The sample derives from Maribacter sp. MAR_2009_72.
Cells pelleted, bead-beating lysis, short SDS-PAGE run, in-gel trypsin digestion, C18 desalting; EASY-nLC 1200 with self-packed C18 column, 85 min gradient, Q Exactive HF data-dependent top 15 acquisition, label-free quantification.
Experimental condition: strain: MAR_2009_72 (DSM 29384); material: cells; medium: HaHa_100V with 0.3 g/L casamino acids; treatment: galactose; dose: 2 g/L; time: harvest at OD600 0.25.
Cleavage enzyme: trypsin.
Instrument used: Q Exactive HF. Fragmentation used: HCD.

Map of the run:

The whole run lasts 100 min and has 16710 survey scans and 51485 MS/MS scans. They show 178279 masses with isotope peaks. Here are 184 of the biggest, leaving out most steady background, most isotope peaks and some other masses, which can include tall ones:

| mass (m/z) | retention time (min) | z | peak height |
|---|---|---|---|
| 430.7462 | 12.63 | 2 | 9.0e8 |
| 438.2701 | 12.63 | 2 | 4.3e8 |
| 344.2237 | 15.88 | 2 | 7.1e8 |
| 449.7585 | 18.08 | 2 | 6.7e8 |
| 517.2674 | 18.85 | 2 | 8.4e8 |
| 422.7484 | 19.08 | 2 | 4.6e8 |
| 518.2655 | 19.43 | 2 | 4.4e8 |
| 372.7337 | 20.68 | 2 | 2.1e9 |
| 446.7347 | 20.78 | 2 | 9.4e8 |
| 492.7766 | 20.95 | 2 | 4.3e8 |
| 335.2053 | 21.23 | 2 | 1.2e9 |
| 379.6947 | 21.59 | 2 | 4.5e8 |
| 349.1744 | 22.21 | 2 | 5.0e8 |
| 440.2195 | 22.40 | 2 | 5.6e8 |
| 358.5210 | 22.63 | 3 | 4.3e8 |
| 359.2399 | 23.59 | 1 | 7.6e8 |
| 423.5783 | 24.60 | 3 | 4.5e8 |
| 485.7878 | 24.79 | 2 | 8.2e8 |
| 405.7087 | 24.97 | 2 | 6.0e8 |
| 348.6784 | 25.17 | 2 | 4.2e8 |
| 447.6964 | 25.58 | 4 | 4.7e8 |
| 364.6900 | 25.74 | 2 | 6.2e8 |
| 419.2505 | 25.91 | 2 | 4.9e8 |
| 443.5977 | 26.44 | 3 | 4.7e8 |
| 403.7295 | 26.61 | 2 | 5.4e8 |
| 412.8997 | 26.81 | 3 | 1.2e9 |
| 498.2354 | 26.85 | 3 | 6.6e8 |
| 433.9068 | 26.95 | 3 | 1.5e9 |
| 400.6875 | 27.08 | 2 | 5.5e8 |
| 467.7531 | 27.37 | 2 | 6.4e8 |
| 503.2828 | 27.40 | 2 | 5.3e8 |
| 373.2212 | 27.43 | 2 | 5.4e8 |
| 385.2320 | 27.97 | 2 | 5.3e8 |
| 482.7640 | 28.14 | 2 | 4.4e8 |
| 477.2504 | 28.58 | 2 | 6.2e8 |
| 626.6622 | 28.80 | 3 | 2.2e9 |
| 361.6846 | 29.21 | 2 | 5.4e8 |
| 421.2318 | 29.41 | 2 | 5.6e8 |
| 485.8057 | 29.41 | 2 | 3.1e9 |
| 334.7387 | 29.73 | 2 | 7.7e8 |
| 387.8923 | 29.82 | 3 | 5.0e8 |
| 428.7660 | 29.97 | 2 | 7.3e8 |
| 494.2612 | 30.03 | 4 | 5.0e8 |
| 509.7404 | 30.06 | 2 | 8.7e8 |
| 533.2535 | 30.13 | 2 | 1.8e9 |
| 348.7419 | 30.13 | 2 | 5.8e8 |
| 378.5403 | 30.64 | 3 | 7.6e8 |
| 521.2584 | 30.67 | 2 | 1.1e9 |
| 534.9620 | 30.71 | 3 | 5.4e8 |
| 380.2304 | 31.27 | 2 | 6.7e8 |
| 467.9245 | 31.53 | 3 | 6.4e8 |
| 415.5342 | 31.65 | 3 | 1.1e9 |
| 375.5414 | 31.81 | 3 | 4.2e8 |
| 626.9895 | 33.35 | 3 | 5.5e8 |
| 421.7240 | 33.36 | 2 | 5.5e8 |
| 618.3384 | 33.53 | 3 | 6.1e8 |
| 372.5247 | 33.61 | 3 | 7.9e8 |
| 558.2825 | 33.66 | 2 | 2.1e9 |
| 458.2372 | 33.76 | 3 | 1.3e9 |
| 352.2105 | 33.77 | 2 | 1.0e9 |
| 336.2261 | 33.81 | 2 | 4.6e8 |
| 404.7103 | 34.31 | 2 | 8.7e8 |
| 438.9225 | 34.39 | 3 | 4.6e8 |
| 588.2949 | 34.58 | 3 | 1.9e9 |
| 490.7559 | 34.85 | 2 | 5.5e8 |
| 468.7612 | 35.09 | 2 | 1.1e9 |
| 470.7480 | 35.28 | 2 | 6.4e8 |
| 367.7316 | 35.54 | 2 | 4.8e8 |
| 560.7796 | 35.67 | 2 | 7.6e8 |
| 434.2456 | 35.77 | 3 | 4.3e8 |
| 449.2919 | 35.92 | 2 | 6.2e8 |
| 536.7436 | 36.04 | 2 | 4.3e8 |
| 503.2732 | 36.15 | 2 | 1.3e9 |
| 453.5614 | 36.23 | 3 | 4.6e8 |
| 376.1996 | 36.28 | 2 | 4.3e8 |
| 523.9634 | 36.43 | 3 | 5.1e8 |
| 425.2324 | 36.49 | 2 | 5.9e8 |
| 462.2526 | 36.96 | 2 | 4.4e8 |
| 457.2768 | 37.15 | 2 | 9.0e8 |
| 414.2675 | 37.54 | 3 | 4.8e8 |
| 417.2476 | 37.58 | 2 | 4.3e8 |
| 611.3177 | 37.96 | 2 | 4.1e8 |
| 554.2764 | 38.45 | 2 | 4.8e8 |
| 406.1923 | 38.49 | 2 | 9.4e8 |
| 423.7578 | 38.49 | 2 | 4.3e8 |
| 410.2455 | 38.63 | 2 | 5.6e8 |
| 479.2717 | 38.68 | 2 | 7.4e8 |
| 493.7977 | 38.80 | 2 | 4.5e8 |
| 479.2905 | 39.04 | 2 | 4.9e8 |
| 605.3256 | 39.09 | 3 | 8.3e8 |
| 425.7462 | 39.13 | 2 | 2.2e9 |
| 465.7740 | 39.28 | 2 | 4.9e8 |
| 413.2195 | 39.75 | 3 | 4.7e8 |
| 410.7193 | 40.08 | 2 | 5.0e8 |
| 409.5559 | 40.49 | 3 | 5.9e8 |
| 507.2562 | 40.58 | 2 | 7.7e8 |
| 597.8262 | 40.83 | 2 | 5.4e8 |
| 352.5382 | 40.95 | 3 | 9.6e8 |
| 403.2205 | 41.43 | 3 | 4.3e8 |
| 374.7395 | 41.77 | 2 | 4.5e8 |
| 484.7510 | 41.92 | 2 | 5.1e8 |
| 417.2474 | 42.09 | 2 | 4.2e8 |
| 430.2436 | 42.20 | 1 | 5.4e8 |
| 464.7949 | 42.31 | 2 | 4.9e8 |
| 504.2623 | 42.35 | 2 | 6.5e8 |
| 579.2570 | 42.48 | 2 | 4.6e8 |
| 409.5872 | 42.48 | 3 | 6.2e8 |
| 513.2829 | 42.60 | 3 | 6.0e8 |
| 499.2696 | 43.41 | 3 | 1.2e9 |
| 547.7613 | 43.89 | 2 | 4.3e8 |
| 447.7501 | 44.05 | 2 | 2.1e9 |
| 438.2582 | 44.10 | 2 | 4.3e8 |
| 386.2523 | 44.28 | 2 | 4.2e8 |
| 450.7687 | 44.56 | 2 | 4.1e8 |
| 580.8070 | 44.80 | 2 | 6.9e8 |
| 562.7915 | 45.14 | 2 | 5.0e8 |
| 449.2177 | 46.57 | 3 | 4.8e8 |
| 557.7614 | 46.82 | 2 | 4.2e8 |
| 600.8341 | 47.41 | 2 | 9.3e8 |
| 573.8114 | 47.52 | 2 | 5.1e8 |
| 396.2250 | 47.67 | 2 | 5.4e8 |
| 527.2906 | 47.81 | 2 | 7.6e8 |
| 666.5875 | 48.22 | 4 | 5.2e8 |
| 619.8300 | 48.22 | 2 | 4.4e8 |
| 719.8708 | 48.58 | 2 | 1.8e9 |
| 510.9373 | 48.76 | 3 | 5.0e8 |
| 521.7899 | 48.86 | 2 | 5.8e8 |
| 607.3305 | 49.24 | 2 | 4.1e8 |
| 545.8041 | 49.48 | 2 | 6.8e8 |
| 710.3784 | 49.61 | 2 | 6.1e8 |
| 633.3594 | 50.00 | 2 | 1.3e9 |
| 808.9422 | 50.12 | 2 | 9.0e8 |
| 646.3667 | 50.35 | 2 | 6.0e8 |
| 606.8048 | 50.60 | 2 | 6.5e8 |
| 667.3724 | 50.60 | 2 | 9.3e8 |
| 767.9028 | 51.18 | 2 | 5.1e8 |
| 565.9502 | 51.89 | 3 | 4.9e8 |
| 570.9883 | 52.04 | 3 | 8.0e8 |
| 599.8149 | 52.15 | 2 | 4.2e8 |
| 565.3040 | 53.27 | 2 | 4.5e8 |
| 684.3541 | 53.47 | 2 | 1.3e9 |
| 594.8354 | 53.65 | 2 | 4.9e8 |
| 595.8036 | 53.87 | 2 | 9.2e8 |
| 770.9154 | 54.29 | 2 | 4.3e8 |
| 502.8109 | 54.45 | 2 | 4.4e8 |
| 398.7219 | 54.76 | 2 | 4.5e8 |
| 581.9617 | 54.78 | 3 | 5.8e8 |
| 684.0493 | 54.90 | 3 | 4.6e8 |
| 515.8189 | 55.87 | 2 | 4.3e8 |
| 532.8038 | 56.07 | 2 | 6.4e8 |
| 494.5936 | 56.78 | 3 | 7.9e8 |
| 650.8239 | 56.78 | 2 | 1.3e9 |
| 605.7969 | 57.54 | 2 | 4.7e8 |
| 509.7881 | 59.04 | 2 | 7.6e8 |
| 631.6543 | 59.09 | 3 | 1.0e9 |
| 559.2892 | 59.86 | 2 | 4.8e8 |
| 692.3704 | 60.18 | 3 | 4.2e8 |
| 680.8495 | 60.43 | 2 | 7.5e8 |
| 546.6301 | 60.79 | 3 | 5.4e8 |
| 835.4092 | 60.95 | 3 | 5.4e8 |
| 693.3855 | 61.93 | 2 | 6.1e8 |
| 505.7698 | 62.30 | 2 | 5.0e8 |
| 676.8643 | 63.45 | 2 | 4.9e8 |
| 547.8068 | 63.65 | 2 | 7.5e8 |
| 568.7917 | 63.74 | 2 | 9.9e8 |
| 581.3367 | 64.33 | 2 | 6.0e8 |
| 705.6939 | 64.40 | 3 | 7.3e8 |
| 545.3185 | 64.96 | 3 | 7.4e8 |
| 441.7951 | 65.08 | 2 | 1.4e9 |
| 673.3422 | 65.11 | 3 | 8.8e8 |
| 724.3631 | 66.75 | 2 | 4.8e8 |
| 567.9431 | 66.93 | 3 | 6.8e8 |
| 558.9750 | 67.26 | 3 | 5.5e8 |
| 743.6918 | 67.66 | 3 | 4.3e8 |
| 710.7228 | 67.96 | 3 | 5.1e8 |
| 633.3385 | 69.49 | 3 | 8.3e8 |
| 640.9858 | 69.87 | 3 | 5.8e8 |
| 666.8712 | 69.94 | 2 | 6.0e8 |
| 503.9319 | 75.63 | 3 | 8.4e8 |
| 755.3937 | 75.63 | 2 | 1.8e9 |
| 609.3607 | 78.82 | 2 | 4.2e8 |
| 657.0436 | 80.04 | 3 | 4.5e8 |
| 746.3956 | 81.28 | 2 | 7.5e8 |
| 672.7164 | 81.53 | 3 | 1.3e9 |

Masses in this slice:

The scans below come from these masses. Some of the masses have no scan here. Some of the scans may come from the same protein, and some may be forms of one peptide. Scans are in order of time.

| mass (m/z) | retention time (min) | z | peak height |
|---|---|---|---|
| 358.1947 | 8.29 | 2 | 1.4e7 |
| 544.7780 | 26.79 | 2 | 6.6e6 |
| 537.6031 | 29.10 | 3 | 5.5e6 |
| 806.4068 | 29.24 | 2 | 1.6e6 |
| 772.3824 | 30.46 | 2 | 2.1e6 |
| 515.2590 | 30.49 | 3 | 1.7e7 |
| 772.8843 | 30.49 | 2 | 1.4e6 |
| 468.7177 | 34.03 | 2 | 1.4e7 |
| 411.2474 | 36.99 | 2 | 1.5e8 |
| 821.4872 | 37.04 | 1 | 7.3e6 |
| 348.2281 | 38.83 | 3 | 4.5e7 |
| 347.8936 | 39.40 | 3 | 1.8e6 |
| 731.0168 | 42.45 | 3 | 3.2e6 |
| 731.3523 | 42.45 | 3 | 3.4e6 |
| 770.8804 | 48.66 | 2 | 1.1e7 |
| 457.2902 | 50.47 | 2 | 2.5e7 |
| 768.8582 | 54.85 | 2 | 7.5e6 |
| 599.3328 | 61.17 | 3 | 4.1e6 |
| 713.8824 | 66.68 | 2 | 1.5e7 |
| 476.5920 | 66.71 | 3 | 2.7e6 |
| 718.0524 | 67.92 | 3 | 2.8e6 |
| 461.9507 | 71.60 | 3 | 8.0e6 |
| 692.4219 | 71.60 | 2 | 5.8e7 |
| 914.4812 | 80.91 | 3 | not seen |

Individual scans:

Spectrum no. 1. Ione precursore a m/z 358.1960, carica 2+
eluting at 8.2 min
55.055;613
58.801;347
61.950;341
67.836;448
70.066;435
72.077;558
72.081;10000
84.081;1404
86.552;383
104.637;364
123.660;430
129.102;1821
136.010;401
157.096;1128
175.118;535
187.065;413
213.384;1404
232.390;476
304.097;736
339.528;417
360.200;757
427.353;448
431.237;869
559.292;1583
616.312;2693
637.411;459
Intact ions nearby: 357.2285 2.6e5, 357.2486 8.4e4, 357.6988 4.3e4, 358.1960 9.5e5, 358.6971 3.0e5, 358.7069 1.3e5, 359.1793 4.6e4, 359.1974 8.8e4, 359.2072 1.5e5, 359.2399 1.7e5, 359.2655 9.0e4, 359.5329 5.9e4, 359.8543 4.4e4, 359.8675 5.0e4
Proposed peptide: VGGAANAR
Posterior probability: 0.99
Assignments: {"imm(V)": 72.081, "y7": 616.312, "a2": 129.102, "y6": 559.292, "b2": 157.096, "y4": 431.237, "y3": 360.200, "y1": 175.118}

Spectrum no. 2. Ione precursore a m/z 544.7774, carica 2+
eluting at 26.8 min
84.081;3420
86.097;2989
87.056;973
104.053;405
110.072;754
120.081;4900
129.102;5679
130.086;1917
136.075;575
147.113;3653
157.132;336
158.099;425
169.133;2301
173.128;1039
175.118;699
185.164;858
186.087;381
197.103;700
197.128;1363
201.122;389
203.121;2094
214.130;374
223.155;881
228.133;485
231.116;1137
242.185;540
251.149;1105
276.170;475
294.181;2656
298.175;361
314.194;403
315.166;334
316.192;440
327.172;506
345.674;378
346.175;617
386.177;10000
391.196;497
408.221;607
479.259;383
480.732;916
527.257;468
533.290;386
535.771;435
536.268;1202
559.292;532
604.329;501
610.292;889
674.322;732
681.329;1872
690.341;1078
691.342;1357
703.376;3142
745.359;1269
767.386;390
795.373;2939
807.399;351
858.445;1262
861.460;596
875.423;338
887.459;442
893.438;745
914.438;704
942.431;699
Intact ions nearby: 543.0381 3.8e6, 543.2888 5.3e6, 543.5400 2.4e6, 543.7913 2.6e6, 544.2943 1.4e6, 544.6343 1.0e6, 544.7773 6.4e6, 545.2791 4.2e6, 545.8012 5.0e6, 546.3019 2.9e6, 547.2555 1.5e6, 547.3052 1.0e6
Proposed peptide: no reliable match

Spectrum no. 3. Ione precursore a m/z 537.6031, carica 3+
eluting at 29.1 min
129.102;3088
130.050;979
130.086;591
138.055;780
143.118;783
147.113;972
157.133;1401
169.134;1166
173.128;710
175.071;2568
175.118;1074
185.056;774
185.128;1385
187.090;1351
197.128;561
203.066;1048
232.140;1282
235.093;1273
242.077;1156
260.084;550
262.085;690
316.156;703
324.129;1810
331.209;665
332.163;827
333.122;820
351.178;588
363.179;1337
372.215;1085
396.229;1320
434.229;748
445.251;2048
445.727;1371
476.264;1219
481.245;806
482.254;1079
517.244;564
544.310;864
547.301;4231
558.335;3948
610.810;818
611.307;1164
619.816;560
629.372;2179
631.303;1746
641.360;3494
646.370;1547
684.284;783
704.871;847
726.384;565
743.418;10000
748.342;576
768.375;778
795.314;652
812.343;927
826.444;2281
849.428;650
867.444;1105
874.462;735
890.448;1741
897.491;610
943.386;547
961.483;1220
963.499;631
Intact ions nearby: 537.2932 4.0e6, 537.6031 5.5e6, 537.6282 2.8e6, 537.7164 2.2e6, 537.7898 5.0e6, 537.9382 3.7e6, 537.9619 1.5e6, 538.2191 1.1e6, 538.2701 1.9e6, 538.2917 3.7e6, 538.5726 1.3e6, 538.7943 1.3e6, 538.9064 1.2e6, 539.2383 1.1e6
Proposed peptide: DSGIQFHGQPPATQK
Posterior probability: 0.99
Assignments: {"y6": 641.360, "y1-H2O": 129.102, "a2": 175.071, "y8": 826.444, "y11-NH3^2": 611.307, "b3-H2O": 242.077, "y9^2": 482.254, "b2": 203.066, "y1": 147.113, "y5": 544.310, "y13^2": 704.871, "y11-H2O^2": 610.810, "b2-H2O": 185.056, "y9": 963.499, "y1-NH3": 130.086, "y11^2": 619.816, "b3": 260.084}

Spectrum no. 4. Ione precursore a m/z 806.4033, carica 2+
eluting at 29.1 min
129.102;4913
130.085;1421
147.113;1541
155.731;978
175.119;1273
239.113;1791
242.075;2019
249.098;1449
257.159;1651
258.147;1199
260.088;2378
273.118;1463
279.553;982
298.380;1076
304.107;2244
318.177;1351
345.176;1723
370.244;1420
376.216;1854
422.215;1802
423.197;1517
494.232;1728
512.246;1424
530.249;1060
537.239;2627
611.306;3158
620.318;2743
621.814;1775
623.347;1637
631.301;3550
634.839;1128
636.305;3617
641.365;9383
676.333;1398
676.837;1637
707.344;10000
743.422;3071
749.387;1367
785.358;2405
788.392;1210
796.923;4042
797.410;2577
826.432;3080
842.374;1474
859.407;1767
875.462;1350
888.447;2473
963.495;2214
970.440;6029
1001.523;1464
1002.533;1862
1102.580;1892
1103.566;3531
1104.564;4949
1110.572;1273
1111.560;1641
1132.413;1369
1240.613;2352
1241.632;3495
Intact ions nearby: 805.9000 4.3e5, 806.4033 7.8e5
Proposed peptide: DSGIQFHGQPPATQK isolated at M+1
Posterior probability: 0.99
Assignments: {"y6": 641.365, "b9": 970.440, "y1-H2O": 129.102, "y11-NH3^2": 611.306, "y8": 826.432, "b7": 785.358, "b3": 260.088, "y9": 963.495, "b3-H2O": 242.075, "y3": 376.216, "y2-H2O": 257.159, "y6-H2O": 623.347, "y1": 147.113, "b8": 842.374, "y1-NH3": 130.085, "y10": 1110.572, "y2-NH3": 258.147}

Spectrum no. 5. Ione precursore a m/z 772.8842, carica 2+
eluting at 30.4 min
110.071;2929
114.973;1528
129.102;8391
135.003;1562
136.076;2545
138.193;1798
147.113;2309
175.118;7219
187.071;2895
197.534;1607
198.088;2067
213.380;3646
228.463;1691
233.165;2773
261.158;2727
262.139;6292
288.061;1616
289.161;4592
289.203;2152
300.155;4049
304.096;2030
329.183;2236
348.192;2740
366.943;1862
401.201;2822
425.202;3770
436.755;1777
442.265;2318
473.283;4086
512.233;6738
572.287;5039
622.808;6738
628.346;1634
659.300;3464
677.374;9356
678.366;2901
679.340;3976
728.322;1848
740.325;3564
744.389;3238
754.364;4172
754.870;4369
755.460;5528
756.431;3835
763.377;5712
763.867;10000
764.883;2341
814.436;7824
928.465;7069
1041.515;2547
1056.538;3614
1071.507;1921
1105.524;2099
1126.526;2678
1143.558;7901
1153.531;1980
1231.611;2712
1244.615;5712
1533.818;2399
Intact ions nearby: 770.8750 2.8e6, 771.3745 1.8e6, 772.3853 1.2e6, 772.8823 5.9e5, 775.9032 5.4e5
Proposed peptide: GEITSQNHGFAINR isolated at M+1
Posterior probability: 0.99
Source protein: Carbamoyl phosphate synthase small chain (carA, A0ABY0UQP0, Maribacter dokdonensis)
Assignments: {"parent-NH3^2": 763.867, "y6": 677.374, "y10": 1143.558, "y7": 814.436, "y1": 175.118, "y8": 928.465, "y11^2": 622.808, "parent-H2O^2": 763.377, "y11": 1244.615, "y10^2": 572.287, "y2": 289.161, "y4": 473.283, "b3": 300.155, "y12^2": 679.340, "b8-H2O^2": 425.202, "y9": 1056.538, "imm(H)": 110.071, "b2": 187.071, "b4": 401.201, "y10-NH3": 1126.526}

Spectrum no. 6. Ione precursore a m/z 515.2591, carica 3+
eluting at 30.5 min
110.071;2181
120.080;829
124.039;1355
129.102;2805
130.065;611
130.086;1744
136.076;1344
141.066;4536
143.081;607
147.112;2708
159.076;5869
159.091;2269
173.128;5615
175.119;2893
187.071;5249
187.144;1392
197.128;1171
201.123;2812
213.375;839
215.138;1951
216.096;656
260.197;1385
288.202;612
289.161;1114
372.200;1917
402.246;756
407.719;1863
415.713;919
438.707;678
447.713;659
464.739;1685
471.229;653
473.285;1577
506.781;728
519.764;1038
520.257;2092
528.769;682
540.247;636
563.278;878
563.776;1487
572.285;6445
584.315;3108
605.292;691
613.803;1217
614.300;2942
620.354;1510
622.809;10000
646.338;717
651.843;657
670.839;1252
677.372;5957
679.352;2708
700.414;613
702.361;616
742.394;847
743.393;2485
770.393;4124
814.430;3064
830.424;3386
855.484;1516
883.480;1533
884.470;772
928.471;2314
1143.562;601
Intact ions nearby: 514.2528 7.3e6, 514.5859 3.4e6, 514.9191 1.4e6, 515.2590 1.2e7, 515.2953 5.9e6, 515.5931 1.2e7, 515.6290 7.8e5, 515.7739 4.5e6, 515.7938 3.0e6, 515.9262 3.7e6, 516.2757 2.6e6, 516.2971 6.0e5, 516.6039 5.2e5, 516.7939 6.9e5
Proposed peptide: GEITSQNHGFAINR
Posterior probability: 0.99
Source protein: Carbamoyl phosphate synthase small chain (carA, A0ABY0UQP0, Maribacter dokdonensis)
Assignments: {"y11^2": 622.809, "y10^2": 572.285, "y6": 677.372, "a2": 159.076, "b2": 187.071, "y7": 814.430, "y11-NH3^2": 614.300, "y1": 175.119, "y12^2": 679.352, "y8": 928.471, "imm(H)": 110.071, "y9-NH3^2": 520.257, "int IT": 215.138, "y7^2": 407.719, "y8^2": 464.739, "y4": 473.285, "y5": 620.354, "y10-NH3^2": 563.776, "int IT-CO": 187.144, "y12-NH3^2": 670.839, "y11-H2O^2": 613.803, "int IT-H2O": 197.128, "y2": 289.161, "y10-H2O^2": 563.278, "imm(F)": 120.080, "y3": 402.246, "y9^2": 528.769, "int SQ": 216.096, "y10": 1143.562}

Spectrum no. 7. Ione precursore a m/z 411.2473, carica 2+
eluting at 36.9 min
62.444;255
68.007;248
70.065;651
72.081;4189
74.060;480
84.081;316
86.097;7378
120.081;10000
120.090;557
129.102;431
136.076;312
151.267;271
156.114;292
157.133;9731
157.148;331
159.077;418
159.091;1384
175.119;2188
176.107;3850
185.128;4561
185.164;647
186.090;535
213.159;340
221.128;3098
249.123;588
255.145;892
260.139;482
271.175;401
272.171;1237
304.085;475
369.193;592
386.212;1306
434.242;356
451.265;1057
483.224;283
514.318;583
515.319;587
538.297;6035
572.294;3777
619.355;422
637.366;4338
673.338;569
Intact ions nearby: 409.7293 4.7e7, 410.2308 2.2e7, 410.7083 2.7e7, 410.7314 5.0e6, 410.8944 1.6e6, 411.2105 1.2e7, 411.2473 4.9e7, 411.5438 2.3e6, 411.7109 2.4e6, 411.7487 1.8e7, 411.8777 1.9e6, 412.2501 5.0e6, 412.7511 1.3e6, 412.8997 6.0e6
Proposed peptide: ALVSYIR
Posterior probability: 0.95
Source protein: Carbamoyl phosphate synthase small chain (carA, A0ABY0UQP0, Maribacter dokdonensis)
Assignments: {"a2": 157.133, "imm(L/I)": 86.097, "y4": 538.297, "b2": 185.128, "y5": 637.366, "imm(V)": 72.081, "y1": 175.119, "y3": 451.265, "int LV-CO": 185.164, "y5-H2O": 619.355, "y2-NH3": 271.175, "y3-NH3": 434.242, "int LV": 213.159, "imm(Y)": 136.076}

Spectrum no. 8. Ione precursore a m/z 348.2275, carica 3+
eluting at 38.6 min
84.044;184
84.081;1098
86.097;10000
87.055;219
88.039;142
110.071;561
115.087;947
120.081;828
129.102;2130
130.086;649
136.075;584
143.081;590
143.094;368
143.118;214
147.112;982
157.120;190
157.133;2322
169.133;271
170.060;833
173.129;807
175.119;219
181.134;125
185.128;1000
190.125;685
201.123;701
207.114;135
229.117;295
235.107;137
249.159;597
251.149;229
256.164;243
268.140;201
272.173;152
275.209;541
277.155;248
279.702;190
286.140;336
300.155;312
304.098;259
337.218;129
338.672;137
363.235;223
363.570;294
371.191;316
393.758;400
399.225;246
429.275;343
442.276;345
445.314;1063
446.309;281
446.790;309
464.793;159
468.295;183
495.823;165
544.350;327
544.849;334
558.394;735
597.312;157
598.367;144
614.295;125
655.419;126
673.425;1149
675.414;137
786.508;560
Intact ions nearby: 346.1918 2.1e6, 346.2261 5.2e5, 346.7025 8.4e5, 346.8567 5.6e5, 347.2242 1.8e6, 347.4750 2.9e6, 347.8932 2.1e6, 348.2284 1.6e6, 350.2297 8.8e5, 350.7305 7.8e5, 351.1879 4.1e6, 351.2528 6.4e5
Proposed peptide: IAALDIGIKK isolated at M+1
Posterior probability: 0.99
Source protein: Carbamoyl phosphate synthase small chain (carA, A0ABY0UQP0, Maribacter dokdonensis)
Assignments: {"imm(L/I)": 86.097, "a2": 157.133, "y1-H2O": 129.102, "y6": 673.425, "imm(K-NH3)": 84.081, "y4": 445.314, "b2": 185.128, "y1": 147.112, "int AA-CO": 115.087, "y5": 558.394, "int LD-CO": 201.123, "y1-NH3": 130.086, "int AA": 143.081, "y7": 786.508, "y2": 275.209, "y7^2": 393.758, "y8^2": 429.275, "int DIG": 286.140, "int AALD": 371.191, "int ALD": 300.155, "int LD": 229.117, "int LDIG": 399.225, "b3": 256.164, "y5^2": 279.702, "y9^2": 464.793, "imm(D)": 88.039, "y6^2": 337.218, "y6-H2O": 655.419}

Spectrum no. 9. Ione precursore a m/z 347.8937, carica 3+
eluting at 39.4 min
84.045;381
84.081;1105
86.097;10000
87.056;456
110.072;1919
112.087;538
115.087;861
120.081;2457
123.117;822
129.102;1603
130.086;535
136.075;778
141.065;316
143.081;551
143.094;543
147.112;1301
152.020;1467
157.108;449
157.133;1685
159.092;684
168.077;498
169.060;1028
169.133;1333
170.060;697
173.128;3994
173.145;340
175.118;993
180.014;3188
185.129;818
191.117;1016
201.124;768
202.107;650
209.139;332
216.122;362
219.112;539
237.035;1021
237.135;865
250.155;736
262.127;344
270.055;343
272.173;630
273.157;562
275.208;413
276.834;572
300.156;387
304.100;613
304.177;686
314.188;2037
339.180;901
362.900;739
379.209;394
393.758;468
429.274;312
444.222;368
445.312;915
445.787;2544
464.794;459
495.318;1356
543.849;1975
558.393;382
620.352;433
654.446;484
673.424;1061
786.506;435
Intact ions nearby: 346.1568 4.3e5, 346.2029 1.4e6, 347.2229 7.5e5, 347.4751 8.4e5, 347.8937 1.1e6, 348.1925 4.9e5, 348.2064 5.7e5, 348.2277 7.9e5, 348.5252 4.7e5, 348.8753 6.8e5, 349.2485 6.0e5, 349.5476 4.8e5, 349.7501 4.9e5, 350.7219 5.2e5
Proposed peptide: IAALDIGIKK
Posterior probability: 0.99
Source protein: Carbamoyl phosphate synthase small chain (carA, A0ABY0UQP0, Maribacter dokdonensis)
Assignments: {"imm(L/I)": 86.097, "a2": 157.133, "y1-H2O": 129.102, "y1": 147.112, "imm(K-NH3)": 84.081, "y6": 673.424, "y4": 445.312, "b2": 185.129, "y1-NH3": 130.086, "y7^2": 393.758, "y9^2": 464.794, "y7": 786.506, "y2": 275.208, "int ALD": 300.156, "y5": 558.393, "y8^2": 429.274}

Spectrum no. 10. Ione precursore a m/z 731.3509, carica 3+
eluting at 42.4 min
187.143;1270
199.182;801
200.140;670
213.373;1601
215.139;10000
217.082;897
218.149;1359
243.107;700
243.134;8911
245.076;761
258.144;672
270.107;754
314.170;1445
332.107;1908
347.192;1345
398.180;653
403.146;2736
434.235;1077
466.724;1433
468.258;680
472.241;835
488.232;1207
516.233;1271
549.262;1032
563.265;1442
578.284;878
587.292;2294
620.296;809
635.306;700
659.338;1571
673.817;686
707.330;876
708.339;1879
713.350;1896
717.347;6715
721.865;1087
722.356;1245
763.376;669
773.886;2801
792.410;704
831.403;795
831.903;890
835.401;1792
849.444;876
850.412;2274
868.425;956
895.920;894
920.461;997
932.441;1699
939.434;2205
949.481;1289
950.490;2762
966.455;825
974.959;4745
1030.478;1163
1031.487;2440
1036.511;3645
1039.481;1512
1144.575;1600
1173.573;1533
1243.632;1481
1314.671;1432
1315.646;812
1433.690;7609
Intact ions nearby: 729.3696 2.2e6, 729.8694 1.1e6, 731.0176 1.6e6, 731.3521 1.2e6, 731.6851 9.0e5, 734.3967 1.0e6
Proposed peptide: IEASEDIPYHSVSTVSEAEK isolated at M+1
Posterior probability: 0.99
Assignments: {"a2": 215.139, "b2": 243.134, "y13": 1433.690, "y13^2": 717.347, "y18^2": 974.959, "y10": 1036.511, "y14^2": 773.886, "y9 iso1": 950.490, "int ASED": 403.146, "y11^2": 587.292, "y8": 850.412, "y17^2": 939.434, "int SED": 332.107, "y13-H2O^2": 708.339, "y11": 1173.573, "y19^2": 1039.481, "b3": 314.170, "y5": 563.265, "y3": 347.192, "y9": 949.481, "y19-H2O^2": 1030.478, "int SE": 217.082, "y16^2": 895.920, "y15^2 iso1": 831.903, "y11-H2O^2": 578.284, "y15^2": 831.403, "int ED": 245.076, "y2-H2O": 258.144, "y7": 763.376, "int PYH": 398.180}

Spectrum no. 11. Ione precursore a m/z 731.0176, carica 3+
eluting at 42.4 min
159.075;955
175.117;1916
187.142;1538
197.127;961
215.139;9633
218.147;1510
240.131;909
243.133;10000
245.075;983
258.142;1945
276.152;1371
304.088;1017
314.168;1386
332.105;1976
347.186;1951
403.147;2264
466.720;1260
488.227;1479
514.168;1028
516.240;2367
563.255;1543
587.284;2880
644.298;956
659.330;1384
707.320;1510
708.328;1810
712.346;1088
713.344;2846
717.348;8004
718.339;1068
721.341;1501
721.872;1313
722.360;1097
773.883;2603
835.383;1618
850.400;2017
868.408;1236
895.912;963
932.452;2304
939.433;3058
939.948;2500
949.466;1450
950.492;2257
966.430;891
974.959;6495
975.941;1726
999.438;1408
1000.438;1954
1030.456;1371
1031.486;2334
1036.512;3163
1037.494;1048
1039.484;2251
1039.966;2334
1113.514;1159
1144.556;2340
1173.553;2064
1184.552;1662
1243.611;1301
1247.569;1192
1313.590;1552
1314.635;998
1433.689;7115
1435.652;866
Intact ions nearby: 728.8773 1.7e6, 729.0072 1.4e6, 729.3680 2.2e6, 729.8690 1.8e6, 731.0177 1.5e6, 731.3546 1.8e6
Proposed peptide: IEASEDIPYHSVSTVSEAEK
Posterior probability: 0.99
Assignments: {"b2": 243.133, "a2": 215.139, "y13^2": 717.348, "y13": 1433.689, "y18^2": 974.959, "y10": 1036.512, "y17^2": 939.433, "y11^2": 587.284, "y14^2": 773.883, "y9-NH3": 932.452, "y19^2": 1039.484, "y11": 1173.553, "y8": 850.400, "int SED": 332.105, "b9-H2O": 1000.438, "y3": 347.186, "y2-H2O": 258.142, "y13-H2O^2": 708.328, "y5": 563.255, "y9": 949.466, "b3": 314.168, "y2": 276.152, "y19-H2O^2": 1030.456, "y9-NH3^2": 466.720, "int ED": 245.075, "y16^2": 895.912, "int AS": 159.075, "y18-NH3^2": 966.430}

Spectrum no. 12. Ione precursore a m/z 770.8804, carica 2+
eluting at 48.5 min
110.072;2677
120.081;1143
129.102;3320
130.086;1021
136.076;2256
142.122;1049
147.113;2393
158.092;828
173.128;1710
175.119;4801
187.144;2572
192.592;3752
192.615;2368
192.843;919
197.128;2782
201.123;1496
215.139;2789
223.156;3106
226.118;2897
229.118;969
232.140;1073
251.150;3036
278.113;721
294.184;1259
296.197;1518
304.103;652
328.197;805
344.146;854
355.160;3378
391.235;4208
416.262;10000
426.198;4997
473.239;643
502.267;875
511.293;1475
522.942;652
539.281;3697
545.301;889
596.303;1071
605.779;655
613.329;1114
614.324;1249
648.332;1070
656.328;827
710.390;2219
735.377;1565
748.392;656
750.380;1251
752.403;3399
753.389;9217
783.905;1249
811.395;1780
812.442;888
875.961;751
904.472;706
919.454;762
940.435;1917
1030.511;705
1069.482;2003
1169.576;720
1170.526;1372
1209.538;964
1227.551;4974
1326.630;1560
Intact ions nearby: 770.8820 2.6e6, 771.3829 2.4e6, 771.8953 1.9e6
Proposed peptide: LTVGTEEYEQPFK
Posterior probability: 0.99
Assignments: {"y10": 1227.551, "y3": 391.235, "int EQP": 355.160, "y1-H2O": 129.102, "b2": 215.139, "b2-H2O": 197.128, "a2": 187.144, "y1": 147.113, "imm(Y)": 136.076, "y8": 1069.482, "y7": 940.435, "y6": 811.395, "y11": 1326.630, "b3-H2O": 296.197, "y9": 1170.526, "y2": 294.184, "imm(F)": 120.081, "y5": 648.332, "y1-NH3": 130.086, "y10-H2O": 1209.538, "y4-NH3": 502.267}

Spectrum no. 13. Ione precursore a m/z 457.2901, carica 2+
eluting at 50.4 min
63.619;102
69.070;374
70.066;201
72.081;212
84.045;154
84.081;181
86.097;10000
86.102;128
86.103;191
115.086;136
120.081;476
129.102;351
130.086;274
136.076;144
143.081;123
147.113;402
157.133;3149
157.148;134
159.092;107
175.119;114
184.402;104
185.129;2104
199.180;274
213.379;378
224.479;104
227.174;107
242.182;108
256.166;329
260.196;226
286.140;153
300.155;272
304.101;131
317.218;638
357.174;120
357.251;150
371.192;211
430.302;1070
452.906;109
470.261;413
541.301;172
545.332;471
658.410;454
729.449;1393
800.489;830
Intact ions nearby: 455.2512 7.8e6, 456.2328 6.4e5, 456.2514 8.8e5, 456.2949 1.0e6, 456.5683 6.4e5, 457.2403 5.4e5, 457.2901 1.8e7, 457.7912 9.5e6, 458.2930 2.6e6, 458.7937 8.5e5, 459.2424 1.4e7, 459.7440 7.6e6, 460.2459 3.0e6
Compared with scan 9, this peptide measures about 128.09 Da lighter. Recurring here: that scan's b2 and y1. Moved by the same mass: that scan's y4 to 317.218 (y3 here), y5 to 430.302 (y4 here), y6 to 545.332 (y5 here), y7 to 658.410 (y6 here).
Proposed peptide: IAALDIGIK
Posterior probability: 0.99
Source protein: Carbamoyl phosphate synthase small chain (carA, A0ABY0UQP0, Maribacter dokdonensis)
Assignments: {"imm(L/I)": 86.097, "a2": 157.133, "b2": 185.129, "y7": 729.449, "y4": 430.302, "y8": 800.489, "y3": 317.218, "y5": 545.332, "y6": 658.410, "y1": 147.113, "y1-H2O": 129.102, "b3": 256.166, "y1-NH3": 130.086, "int ALD": 300.155, "y2": 260.196, "int AALD": 371.192, "imm(K-NH3)": 84.081, "int DIG": 286.140, "int AA-CO": 115.086, "int AA": 143.081}

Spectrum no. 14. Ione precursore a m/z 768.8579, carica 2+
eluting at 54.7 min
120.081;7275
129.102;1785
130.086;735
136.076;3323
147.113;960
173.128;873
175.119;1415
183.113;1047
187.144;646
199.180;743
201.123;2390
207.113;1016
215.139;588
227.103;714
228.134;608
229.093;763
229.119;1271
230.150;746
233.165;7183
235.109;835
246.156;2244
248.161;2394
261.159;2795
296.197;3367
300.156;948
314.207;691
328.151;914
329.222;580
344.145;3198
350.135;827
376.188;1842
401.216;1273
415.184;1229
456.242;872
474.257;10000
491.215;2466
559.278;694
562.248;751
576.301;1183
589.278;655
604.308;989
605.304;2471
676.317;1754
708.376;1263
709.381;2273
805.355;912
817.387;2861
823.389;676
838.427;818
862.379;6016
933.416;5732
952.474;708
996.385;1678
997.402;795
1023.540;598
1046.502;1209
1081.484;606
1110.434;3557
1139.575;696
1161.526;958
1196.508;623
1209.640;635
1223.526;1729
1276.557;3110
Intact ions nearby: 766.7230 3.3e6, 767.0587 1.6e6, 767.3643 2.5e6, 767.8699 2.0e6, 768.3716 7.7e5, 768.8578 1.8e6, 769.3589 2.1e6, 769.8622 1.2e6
Proposed peptide: FLDDLAGESDPETK
Posterior probability: 0.99
Assignments: {"y4": 474.257, "imm(F)": 120.081, "a2": 233.165, "y8": 862.379, "y9": 933.416, "int LDD": 344.145, "y12": 1276.557, "b2": 261.159, "b4": 491.215, "y2": 248.161, "int LD-CO": 201.123, "b3": 376.188, "y1-H2O": 129.102, "y6": 676.317, "int LD": 229.119, "int DDLA": 415.184, "y10": 1046.502, "y1": 147.113, "y11": 1161.526, "int DLA": 300.156, "int PET": 328.151, "y7": 805.355, "y4-H2O": 456.242, "y2-H2O": 230.150, "y1-NH3": 130.086, "int PE": 227.103, "y5": 589.278}

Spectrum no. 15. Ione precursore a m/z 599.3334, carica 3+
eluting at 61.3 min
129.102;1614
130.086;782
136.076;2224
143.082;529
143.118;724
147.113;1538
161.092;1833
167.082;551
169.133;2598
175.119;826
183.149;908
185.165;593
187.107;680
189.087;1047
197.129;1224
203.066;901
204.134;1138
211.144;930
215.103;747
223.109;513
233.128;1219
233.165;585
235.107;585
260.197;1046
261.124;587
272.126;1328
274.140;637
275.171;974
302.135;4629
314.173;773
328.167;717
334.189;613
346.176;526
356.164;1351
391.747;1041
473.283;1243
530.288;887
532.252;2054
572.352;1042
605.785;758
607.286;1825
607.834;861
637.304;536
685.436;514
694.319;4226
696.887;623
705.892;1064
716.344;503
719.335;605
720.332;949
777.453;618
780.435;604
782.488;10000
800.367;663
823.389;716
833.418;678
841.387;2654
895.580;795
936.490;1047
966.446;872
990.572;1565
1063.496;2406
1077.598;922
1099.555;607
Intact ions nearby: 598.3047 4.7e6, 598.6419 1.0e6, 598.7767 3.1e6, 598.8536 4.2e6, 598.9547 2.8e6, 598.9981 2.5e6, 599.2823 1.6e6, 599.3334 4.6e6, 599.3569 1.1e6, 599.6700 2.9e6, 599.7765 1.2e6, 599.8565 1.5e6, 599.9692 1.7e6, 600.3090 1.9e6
Proposed peptide: TSPVPVHSPLFMIEIK isolated at M+1
Posterior probability: 0.90
Assignments: {"a2": 161.092, "y1-H2O": 129.102, "y8": 990.572, "y1": 147.113, "y12^2": 705.892, "b2": 189.087, "y2": 260.197, "y9": 1077.598, "y10^2": 607.834, "y1-NH3": 130.086, "y12-H2O^2": 696.887, "y6": 780.435}

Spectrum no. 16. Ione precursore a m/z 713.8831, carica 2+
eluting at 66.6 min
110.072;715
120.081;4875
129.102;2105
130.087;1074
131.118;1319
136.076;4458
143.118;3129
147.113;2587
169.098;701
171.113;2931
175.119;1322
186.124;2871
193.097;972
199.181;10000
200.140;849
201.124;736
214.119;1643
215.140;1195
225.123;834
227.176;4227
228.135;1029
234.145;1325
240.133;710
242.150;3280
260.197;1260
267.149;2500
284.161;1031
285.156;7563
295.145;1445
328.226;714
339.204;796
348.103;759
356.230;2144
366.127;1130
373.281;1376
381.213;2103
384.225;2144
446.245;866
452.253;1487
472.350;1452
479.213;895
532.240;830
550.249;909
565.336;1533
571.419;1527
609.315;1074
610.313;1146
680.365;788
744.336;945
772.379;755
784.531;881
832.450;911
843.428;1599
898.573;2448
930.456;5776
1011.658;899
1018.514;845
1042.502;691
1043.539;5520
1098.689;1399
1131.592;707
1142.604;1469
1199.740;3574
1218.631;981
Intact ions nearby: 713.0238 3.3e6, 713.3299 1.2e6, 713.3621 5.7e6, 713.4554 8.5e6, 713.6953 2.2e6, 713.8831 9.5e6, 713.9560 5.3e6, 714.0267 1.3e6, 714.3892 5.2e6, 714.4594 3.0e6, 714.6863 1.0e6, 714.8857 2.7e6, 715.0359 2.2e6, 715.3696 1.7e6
Proposed peptide: GLNVLSYDLAFSK
Posterior probability: 0.99
Assignments: {"b3": 285.156, "y8": 930.456, "y9": 1043.539, "imm(F)": 120.081, "imm(Y)": 136.076, "a2": 143.118, "b2": 171.113, "int NV-CO": 186.124, "y1": 147.113, "b3-H2O": 267.149, "a4": 356.230, "b4": 384.225, "y1-H2O": 129.102, "y3": 381.213, "int NV": 214.119, "y7": 843.428, "y5": 565.336, "y4": 452.253, "y10": 1142.604, "y2": 234.145, "int SYD": 366.127, "y1-NH3": 130.087, "int LN": 228.135, "int LSYD": 479.213, "int LN-CO": 200.140, "y6": 680.365, "int LS": 201.124}
Likely also present: IITSLNNVVVLLK, charge 2, m/z 713.46; its peaks: b2 227.176, y2 260.197, b3 328.226, y3 373.281, y4 472.350, y5 571.419, y7 784.531, y8 898.573, y9 1011.658, y10 1098.689, y11 1199.740

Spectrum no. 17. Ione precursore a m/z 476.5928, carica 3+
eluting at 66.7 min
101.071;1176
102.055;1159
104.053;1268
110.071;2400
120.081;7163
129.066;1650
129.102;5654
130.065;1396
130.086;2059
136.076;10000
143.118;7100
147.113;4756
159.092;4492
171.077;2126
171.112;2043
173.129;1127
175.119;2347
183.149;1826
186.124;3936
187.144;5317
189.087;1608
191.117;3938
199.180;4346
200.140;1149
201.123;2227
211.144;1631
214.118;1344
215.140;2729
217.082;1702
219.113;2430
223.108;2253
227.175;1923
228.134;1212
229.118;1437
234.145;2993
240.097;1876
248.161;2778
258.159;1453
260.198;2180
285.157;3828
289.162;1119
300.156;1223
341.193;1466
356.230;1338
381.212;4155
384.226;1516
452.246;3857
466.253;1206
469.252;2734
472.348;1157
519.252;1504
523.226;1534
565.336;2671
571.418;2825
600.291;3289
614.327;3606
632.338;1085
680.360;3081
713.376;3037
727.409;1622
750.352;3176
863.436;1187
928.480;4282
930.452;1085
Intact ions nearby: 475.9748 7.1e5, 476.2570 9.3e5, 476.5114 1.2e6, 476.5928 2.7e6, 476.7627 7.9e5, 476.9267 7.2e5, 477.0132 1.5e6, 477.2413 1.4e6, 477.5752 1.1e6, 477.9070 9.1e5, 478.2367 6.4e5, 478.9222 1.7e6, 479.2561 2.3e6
Proposed peptide: GLNVLSYDLAFSK isolated at M+1
Posterior probability: 0.99
Assignments: {"imm(Y)": 136.076, "imm(F)": 120.081, "a2": 143.118, "y1-H2O": 129.102, "y1": 147.113, "y3": 381.212, "y4": 452.246, "b3": 285.157, "y6": 680.360, "y2": 234.145, "y5": 565.336, "y1-NH3": 130.086, "b2": 171.112, "b4": 384.226, "a4": 356.230, "int DLA": 300.156, "y8": 930.452}

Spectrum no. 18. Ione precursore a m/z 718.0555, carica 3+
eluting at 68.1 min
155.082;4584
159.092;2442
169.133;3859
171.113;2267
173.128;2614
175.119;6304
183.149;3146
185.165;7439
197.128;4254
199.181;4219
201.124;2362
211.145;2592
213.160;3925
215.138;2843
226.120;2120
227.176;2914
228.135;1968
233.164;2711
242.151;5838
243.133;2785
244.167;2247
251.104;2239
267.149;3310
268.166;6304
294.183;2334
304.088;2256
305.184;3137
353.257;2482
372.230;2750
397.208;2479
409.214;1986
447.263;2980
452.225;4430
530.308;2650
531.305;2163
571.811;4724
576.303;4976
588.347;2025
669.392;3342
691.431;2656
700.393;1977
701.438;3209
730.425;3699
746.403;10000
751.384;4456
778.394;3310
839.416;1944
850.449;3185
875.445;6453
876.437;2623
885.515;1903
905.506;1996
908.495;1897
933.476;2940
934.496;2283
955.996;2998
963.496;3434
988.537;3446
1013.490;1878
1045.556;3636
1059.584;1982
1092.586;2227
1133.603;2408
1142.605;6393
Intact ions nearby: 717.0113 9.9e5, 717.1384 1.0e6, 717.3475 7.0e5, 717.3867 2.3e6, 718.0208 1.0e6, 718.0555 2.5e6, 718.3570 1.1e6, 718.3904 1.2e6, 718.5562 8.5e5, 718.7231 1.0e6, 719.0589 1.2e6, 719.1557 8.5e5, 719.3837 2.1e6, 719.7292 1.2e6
Proposed peptide: GPLILEVNSSPGLEGIEAATGK
Posterior probability: 0.90
Assignments: {"y8": 746.403, "y9": 875.445, "y12": 1142.605, "b3": 268.166, "y6": 576.303, "y12^2": 571.811, "b2": 155.082, "y11": 1045.556, "y10": 988.537, "y3": 305.184, "y5": 447.263, "int PGLE": 397.208, "y19-NH3^2": 934.496, "b9-H2O": 905.506}

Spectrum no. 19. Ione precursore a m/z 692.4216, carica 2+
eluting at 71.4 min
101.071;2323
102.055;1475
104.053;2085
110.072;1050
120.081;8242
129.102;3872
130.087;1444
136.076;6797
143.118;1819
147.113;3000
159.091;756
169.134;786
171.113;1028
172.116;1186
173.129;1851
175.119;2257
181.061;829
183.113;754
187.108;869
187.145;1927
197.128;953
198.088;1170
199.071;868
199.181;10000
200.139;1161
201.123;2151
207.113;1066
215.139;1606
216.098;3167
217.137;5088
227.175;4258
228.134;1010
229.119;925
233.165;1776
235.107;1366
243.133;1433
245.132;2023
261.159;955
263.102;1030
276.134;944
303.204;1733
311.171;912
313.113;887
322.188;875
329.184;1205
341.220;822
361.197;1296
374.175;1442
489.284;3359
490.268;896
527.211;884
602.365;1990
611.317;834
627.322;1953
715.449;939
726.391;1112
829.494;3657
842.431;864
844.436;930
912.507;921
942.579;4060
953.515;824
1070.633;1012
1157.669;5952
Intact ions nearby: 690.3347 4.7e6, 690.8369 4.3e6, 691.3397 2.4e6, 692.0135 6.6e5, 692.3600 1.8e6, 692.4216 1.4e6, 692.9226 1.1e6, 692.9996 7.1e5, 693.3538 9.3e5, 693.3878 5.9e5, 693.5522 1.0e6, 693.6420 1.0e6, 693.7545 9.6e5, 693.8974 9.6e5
Proposed peptide: ILSQLNLLWGVK
Posterior probability: 0.99
Assignments: {"a2": 199.181, "y10": 1157.669, "b2": 227.175, "y8": 942.579, "y1-H2O": 129.102, "y7": 829.494, "y4": 489.284, "y1": 147.113, "imm(Q)": 101.071, "y5": 602.365, "y3": 303.204, "y1-NH3": 130.087, "int LSQ": 329.184, "y9": 1070.633, "y6": 715.449, "int LSQ-H2O": 311.171, "int LNL": 341.220, "imm(W)": 159.091}

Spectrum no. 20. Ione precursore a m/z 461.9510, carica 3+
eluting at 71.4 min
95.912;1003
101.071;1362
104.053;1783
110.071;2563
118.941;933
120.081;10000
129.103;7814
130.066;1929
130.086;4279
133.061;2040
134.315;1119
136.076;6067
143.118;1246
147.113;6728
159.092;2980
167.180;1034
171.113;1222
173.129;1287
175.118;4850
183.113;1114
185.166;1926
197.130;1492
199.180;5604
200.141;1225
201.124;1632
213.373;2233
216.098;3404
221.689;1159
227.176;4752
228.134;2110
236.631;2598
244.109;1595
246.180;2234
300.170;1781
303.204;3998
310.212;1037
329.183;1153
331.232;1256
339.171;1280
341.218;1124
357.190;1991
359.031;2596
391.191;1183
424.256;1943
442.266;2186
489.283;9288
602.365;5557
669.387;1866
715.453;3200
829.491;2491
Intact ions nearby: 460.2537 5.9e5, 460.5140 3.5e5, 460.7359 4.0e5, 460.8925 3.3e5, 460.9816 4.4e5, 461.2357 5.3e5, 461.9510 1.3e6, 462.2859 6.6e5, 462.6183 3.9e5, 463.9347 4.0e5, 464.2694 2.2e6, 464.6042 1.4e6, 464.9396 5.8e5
Same neutral mass as scan 19, in a different charge state and at about the same time. Shared peaks include that scan's b2, y1, y3, y4, y5, y6 and y7.
Proposed peptide: ILSQLNLLWGVK
Posterior probability: 0.99
Assignments: {"y4": 489.283, "y1-H2O": 129.103, "y1": 147.113, "a2": 199.180, "y5": 602.365, "b2": 227.176, "y1-NH3": 130.086, "y3": 303.204, "int SQ": 216.098, "y6": 715.453, "imm(W)": 159.092, "y4-NH3^2": 236.631, "y7": 829.491, "y2": 246.180, "b4": 442.266, "int LN": 228.134, "int LWG": 357.190, "b4-H2O": 424.256, "b6": 669.387, "int LW": 300.170, "int LS": 201.124, "int WG": 244.109, "imm(Q)": 101.071, "int LS-CO": 173.129, "int LN-CO": 200.141, "int LSQ": 329.183, "int LNL": 341.218, "int LS-H2O": 183.113}

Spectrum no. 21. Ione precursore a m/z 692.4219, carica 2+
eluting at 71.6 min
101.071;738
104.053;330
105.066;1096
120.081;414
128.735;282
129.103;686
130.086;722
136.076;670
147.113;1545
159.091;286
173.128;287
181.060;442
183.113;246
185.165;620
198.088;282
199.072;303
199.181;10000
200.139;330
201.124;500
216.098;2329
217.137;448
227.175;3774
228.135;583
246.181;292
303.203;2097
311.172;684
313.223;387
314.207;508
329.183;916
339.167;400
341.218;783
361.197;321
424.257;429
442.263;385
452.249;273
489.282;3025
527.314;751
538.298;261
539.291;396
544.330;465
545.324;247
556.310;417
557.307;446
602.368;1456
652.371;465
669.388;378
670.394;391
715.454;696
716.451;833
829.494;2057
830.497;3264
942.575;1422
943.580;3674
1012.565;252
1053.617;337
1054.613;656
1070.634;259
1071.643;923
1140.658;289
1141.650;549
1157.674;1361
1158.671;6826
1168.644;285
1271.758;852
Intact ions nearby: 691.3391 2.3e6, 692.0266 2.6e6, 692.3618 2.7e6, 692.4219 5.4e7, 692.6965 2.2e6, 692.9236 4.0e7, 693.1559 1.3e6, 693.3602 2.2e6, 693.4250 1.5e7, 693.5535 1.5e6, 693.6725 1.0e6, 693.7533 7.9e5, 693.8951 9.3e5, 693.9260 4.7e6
The same precursor as scan 19 and at about the same time. Recurring here: scan 19's y3, y4, y5, y6, y7, y8, y9 and y10.
Proposed peptide: ILSQLNLLWGVK
Posterior probability: 0.99
Assignments: {"a2": 199.181, "b2": 227.175, "y4": 489.282, "int SQ": 216.098, "y3": 303.203, "y7": 829.494, "y1": 147.113, "y5": 602.368, "y8": 942.575, "y10": 1157.674, "int LSQ": 329.183, "int LNL": 341.218, "y9-NH3^2": 527.314, "imm(Q)": 101.071, "y1-NH3": 130.086, "y6": 715.454, "y1-H2O": 129.103, "int LSQ-H2O": 311.172, "int LN": 228.135, "b3": 314.207, "int LS": 201.124, "b6-NH3": 652.371, "b4-H2O": 424.257, "b4": 442.263, "b6": 669.388, "y9-NH3": 1053.617, "int LN-CO": 200.139, "y2": 246.181, "y10-NH3": 1140.658, "int LS-CO": 173.128, "imm(W)": 159.091, "int SQ-H2O": 198.088, "y9": 1070.634, "int LS-H2O": 183.113}

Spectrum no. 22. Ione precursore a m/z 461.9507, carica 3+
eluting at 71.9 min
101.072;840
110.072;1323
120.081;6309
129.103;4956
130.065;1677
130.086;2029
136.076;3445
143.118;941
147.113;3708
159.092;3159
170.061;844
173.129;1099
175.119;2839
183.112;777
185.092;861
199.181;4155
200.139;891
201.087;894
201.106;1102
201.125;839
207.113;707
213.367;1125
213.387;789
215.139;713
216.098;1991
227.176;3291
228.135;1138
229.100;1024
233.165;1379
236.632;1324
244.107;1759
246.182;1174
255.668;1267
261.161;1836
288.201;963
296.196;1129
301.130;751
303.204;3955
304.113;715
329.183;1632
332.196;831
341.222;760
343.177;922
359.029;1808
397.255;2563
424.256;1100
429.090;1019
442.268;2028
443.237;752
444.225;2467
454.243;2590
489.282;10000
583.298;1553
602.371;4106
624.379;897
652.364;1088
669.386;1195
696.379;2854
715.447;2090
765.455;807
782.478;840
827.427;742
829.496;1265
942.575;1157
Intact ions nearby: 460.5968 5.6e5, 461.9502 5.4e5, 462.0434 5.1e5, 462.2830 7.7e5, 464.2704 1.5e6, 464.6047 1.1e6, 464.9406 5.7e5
The same precursor as scan 20. The peaks in common include scan 20's b6, y1, y2, y3, y4, y5, y6 and y7.
Proposed peptide: ILSQLNLLWGVK
Posterior probability: 0.99
Assignments: {"y4": 489.282, "y1-H2O": 129.103, "a2": 199.181, "y5": 602.371, "y3": 303.204, "y1": 147.113, "b2": 227.176, "imm(W)": 159.092, "y6": 715.447, "y1-NH3": 130.086, "b4": 442.268, "int SQ": 216.098, "int WG": 244.107, "int LSQ": 329.183, "y4-NH3^2": 236.632, "y7": 829.496, "b6": 669.386, "y2": 246.182, "y8": 942.575, "int LN": 228.135, "b3-H2O": 296.196, "b4-H2O": 424.256, "int LS-CO": 173.129, "b6-NH3": 652.364, "int WGV": 343.177, "int LN-CO": 200.139, "b7": 782.478, "imm(Q)": 101.072, "int LS": 201.125, "b7-NH3": 765.455, "int LS-H2O": 183.112, "int LNL": 341.222}

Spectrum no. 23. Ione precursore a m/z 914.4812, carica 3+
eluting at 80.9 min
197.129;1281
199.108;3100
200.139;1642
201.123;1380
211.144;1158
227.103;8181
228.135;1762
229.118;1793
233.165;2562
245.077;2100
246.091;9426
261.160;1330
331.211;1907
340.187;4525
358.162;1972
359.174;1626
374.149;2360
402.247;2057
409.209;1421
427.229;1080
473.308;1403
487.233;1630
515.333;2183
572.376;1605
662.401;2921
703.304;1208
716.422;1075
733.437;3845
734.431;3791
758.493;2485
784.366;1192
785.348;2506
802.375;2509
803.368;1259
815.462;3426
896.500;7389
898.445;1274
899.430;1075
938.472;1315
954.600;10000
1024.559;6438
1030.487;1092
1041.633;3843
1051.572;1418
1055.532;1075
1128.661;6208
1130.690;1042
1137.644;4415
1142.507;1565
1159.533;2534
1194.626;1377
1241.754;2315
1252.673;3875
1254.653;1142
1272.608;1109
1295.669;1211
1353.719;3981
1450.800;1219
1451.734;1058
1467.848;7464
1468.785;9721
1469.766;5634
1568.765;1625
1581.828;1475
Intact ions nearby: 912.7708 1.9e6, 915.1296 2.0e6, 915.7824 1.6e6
Proposed peptide: MNQLSEVIDEIPELSSPVSVVNLVK isolated at M+2
Posterior probability: 0.90
Assignments: {"y9": 954.600, "b2": 246.091, "y14": 1467.848, "y11": 1128.661, "int EIP": 340.187, "y10": 1041.633, "y14^2": 734.431, "b10": 1159.533, "b7": 802.375, "b7-NH3": 785.348, "b3": 374.149, "y12": 1241.754, "int IDE": 358.162, "b4": 487.233, "y5": 572.376, "b10-NH3": 1142.507, "y4": 473.308, "b8-NH3": 898.445, "y14-NH3": 1450.800, "b6": 703.304, "b7-H2O": 784.366, "b11": 1272.608, "b9": 1030.487}

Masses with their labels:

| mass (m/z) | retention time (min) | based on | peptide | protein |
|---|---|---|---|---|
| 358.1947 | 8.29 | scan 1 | VGGAANAR | - |
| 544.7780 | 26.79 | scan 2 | unlabelled | - |
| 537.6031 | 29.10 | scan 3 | DSGIQFHGQPPATQK | - |
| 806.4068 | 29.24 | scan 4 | DSGIQFHGQPPATQK isolated at M+1 | - |
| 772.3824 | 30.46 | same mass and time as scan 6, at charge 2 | GEITSQNHGFAINR | carA |
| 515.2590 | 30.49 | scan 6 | GEITSQNHGFAINR | carA |
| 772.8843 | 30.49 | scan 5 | GEITSQNHGFAINR isolated at M+1 | carA |
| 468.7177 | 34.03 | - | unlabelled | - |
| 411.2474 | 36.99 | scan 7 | ALVSYIR | carA |
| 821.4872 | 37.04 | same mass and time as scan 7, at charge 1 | ALVSYIR | carA |
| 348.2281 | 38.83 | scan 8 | IAALDIGIKK isolated at M+1 | carA |
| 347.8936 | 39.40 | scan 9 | IAALDIGIKK | carA |
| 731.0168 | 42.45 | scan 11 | IEASEDIPYHSVSTVSEAEK | - |
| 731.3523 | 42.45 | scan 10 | IEASEDIPYHSVSTVSEAEK isolated at M+1 | - |
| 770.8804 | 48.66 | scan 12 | LTVGTEEYEQPFK | - |
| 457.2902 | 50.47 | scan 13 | IAALDIGIK | carA |
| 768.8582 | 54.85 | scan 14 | FLDDLAGESDPETK | - |
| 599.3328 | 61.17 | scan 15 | TSPVPVHSPLFMIEIK isolated at M+1 | - |
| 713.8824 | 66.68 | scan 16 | GLNVLSYDLAFSK | - |
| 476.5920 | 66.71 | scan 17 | GLNVLSYDLAFSK isolated at M+1 | - |
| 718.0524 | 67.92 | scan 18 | GPLILEVNSSPGLEGIEAATGK | - |
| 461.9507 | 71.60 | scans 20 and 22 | ILSQLNLLWGVK | - |
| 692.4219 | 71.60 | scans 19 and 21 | ILSQLNLLWGVK | - |
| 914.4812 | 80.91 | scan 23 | MNQLSEVIDEIPELSSPVSVVNLVK isolated at M+2 | - |

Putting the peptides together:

- Scans 5, 6, 7, 8, 9 and 13: 4 peptides of Carbamoyl phosphate synthase small chain (carA, A0ABY0UQP0, Maribacter dokdonensis). These scans cover residues 122-128, 183-192 and 294-307 of its 375 residues.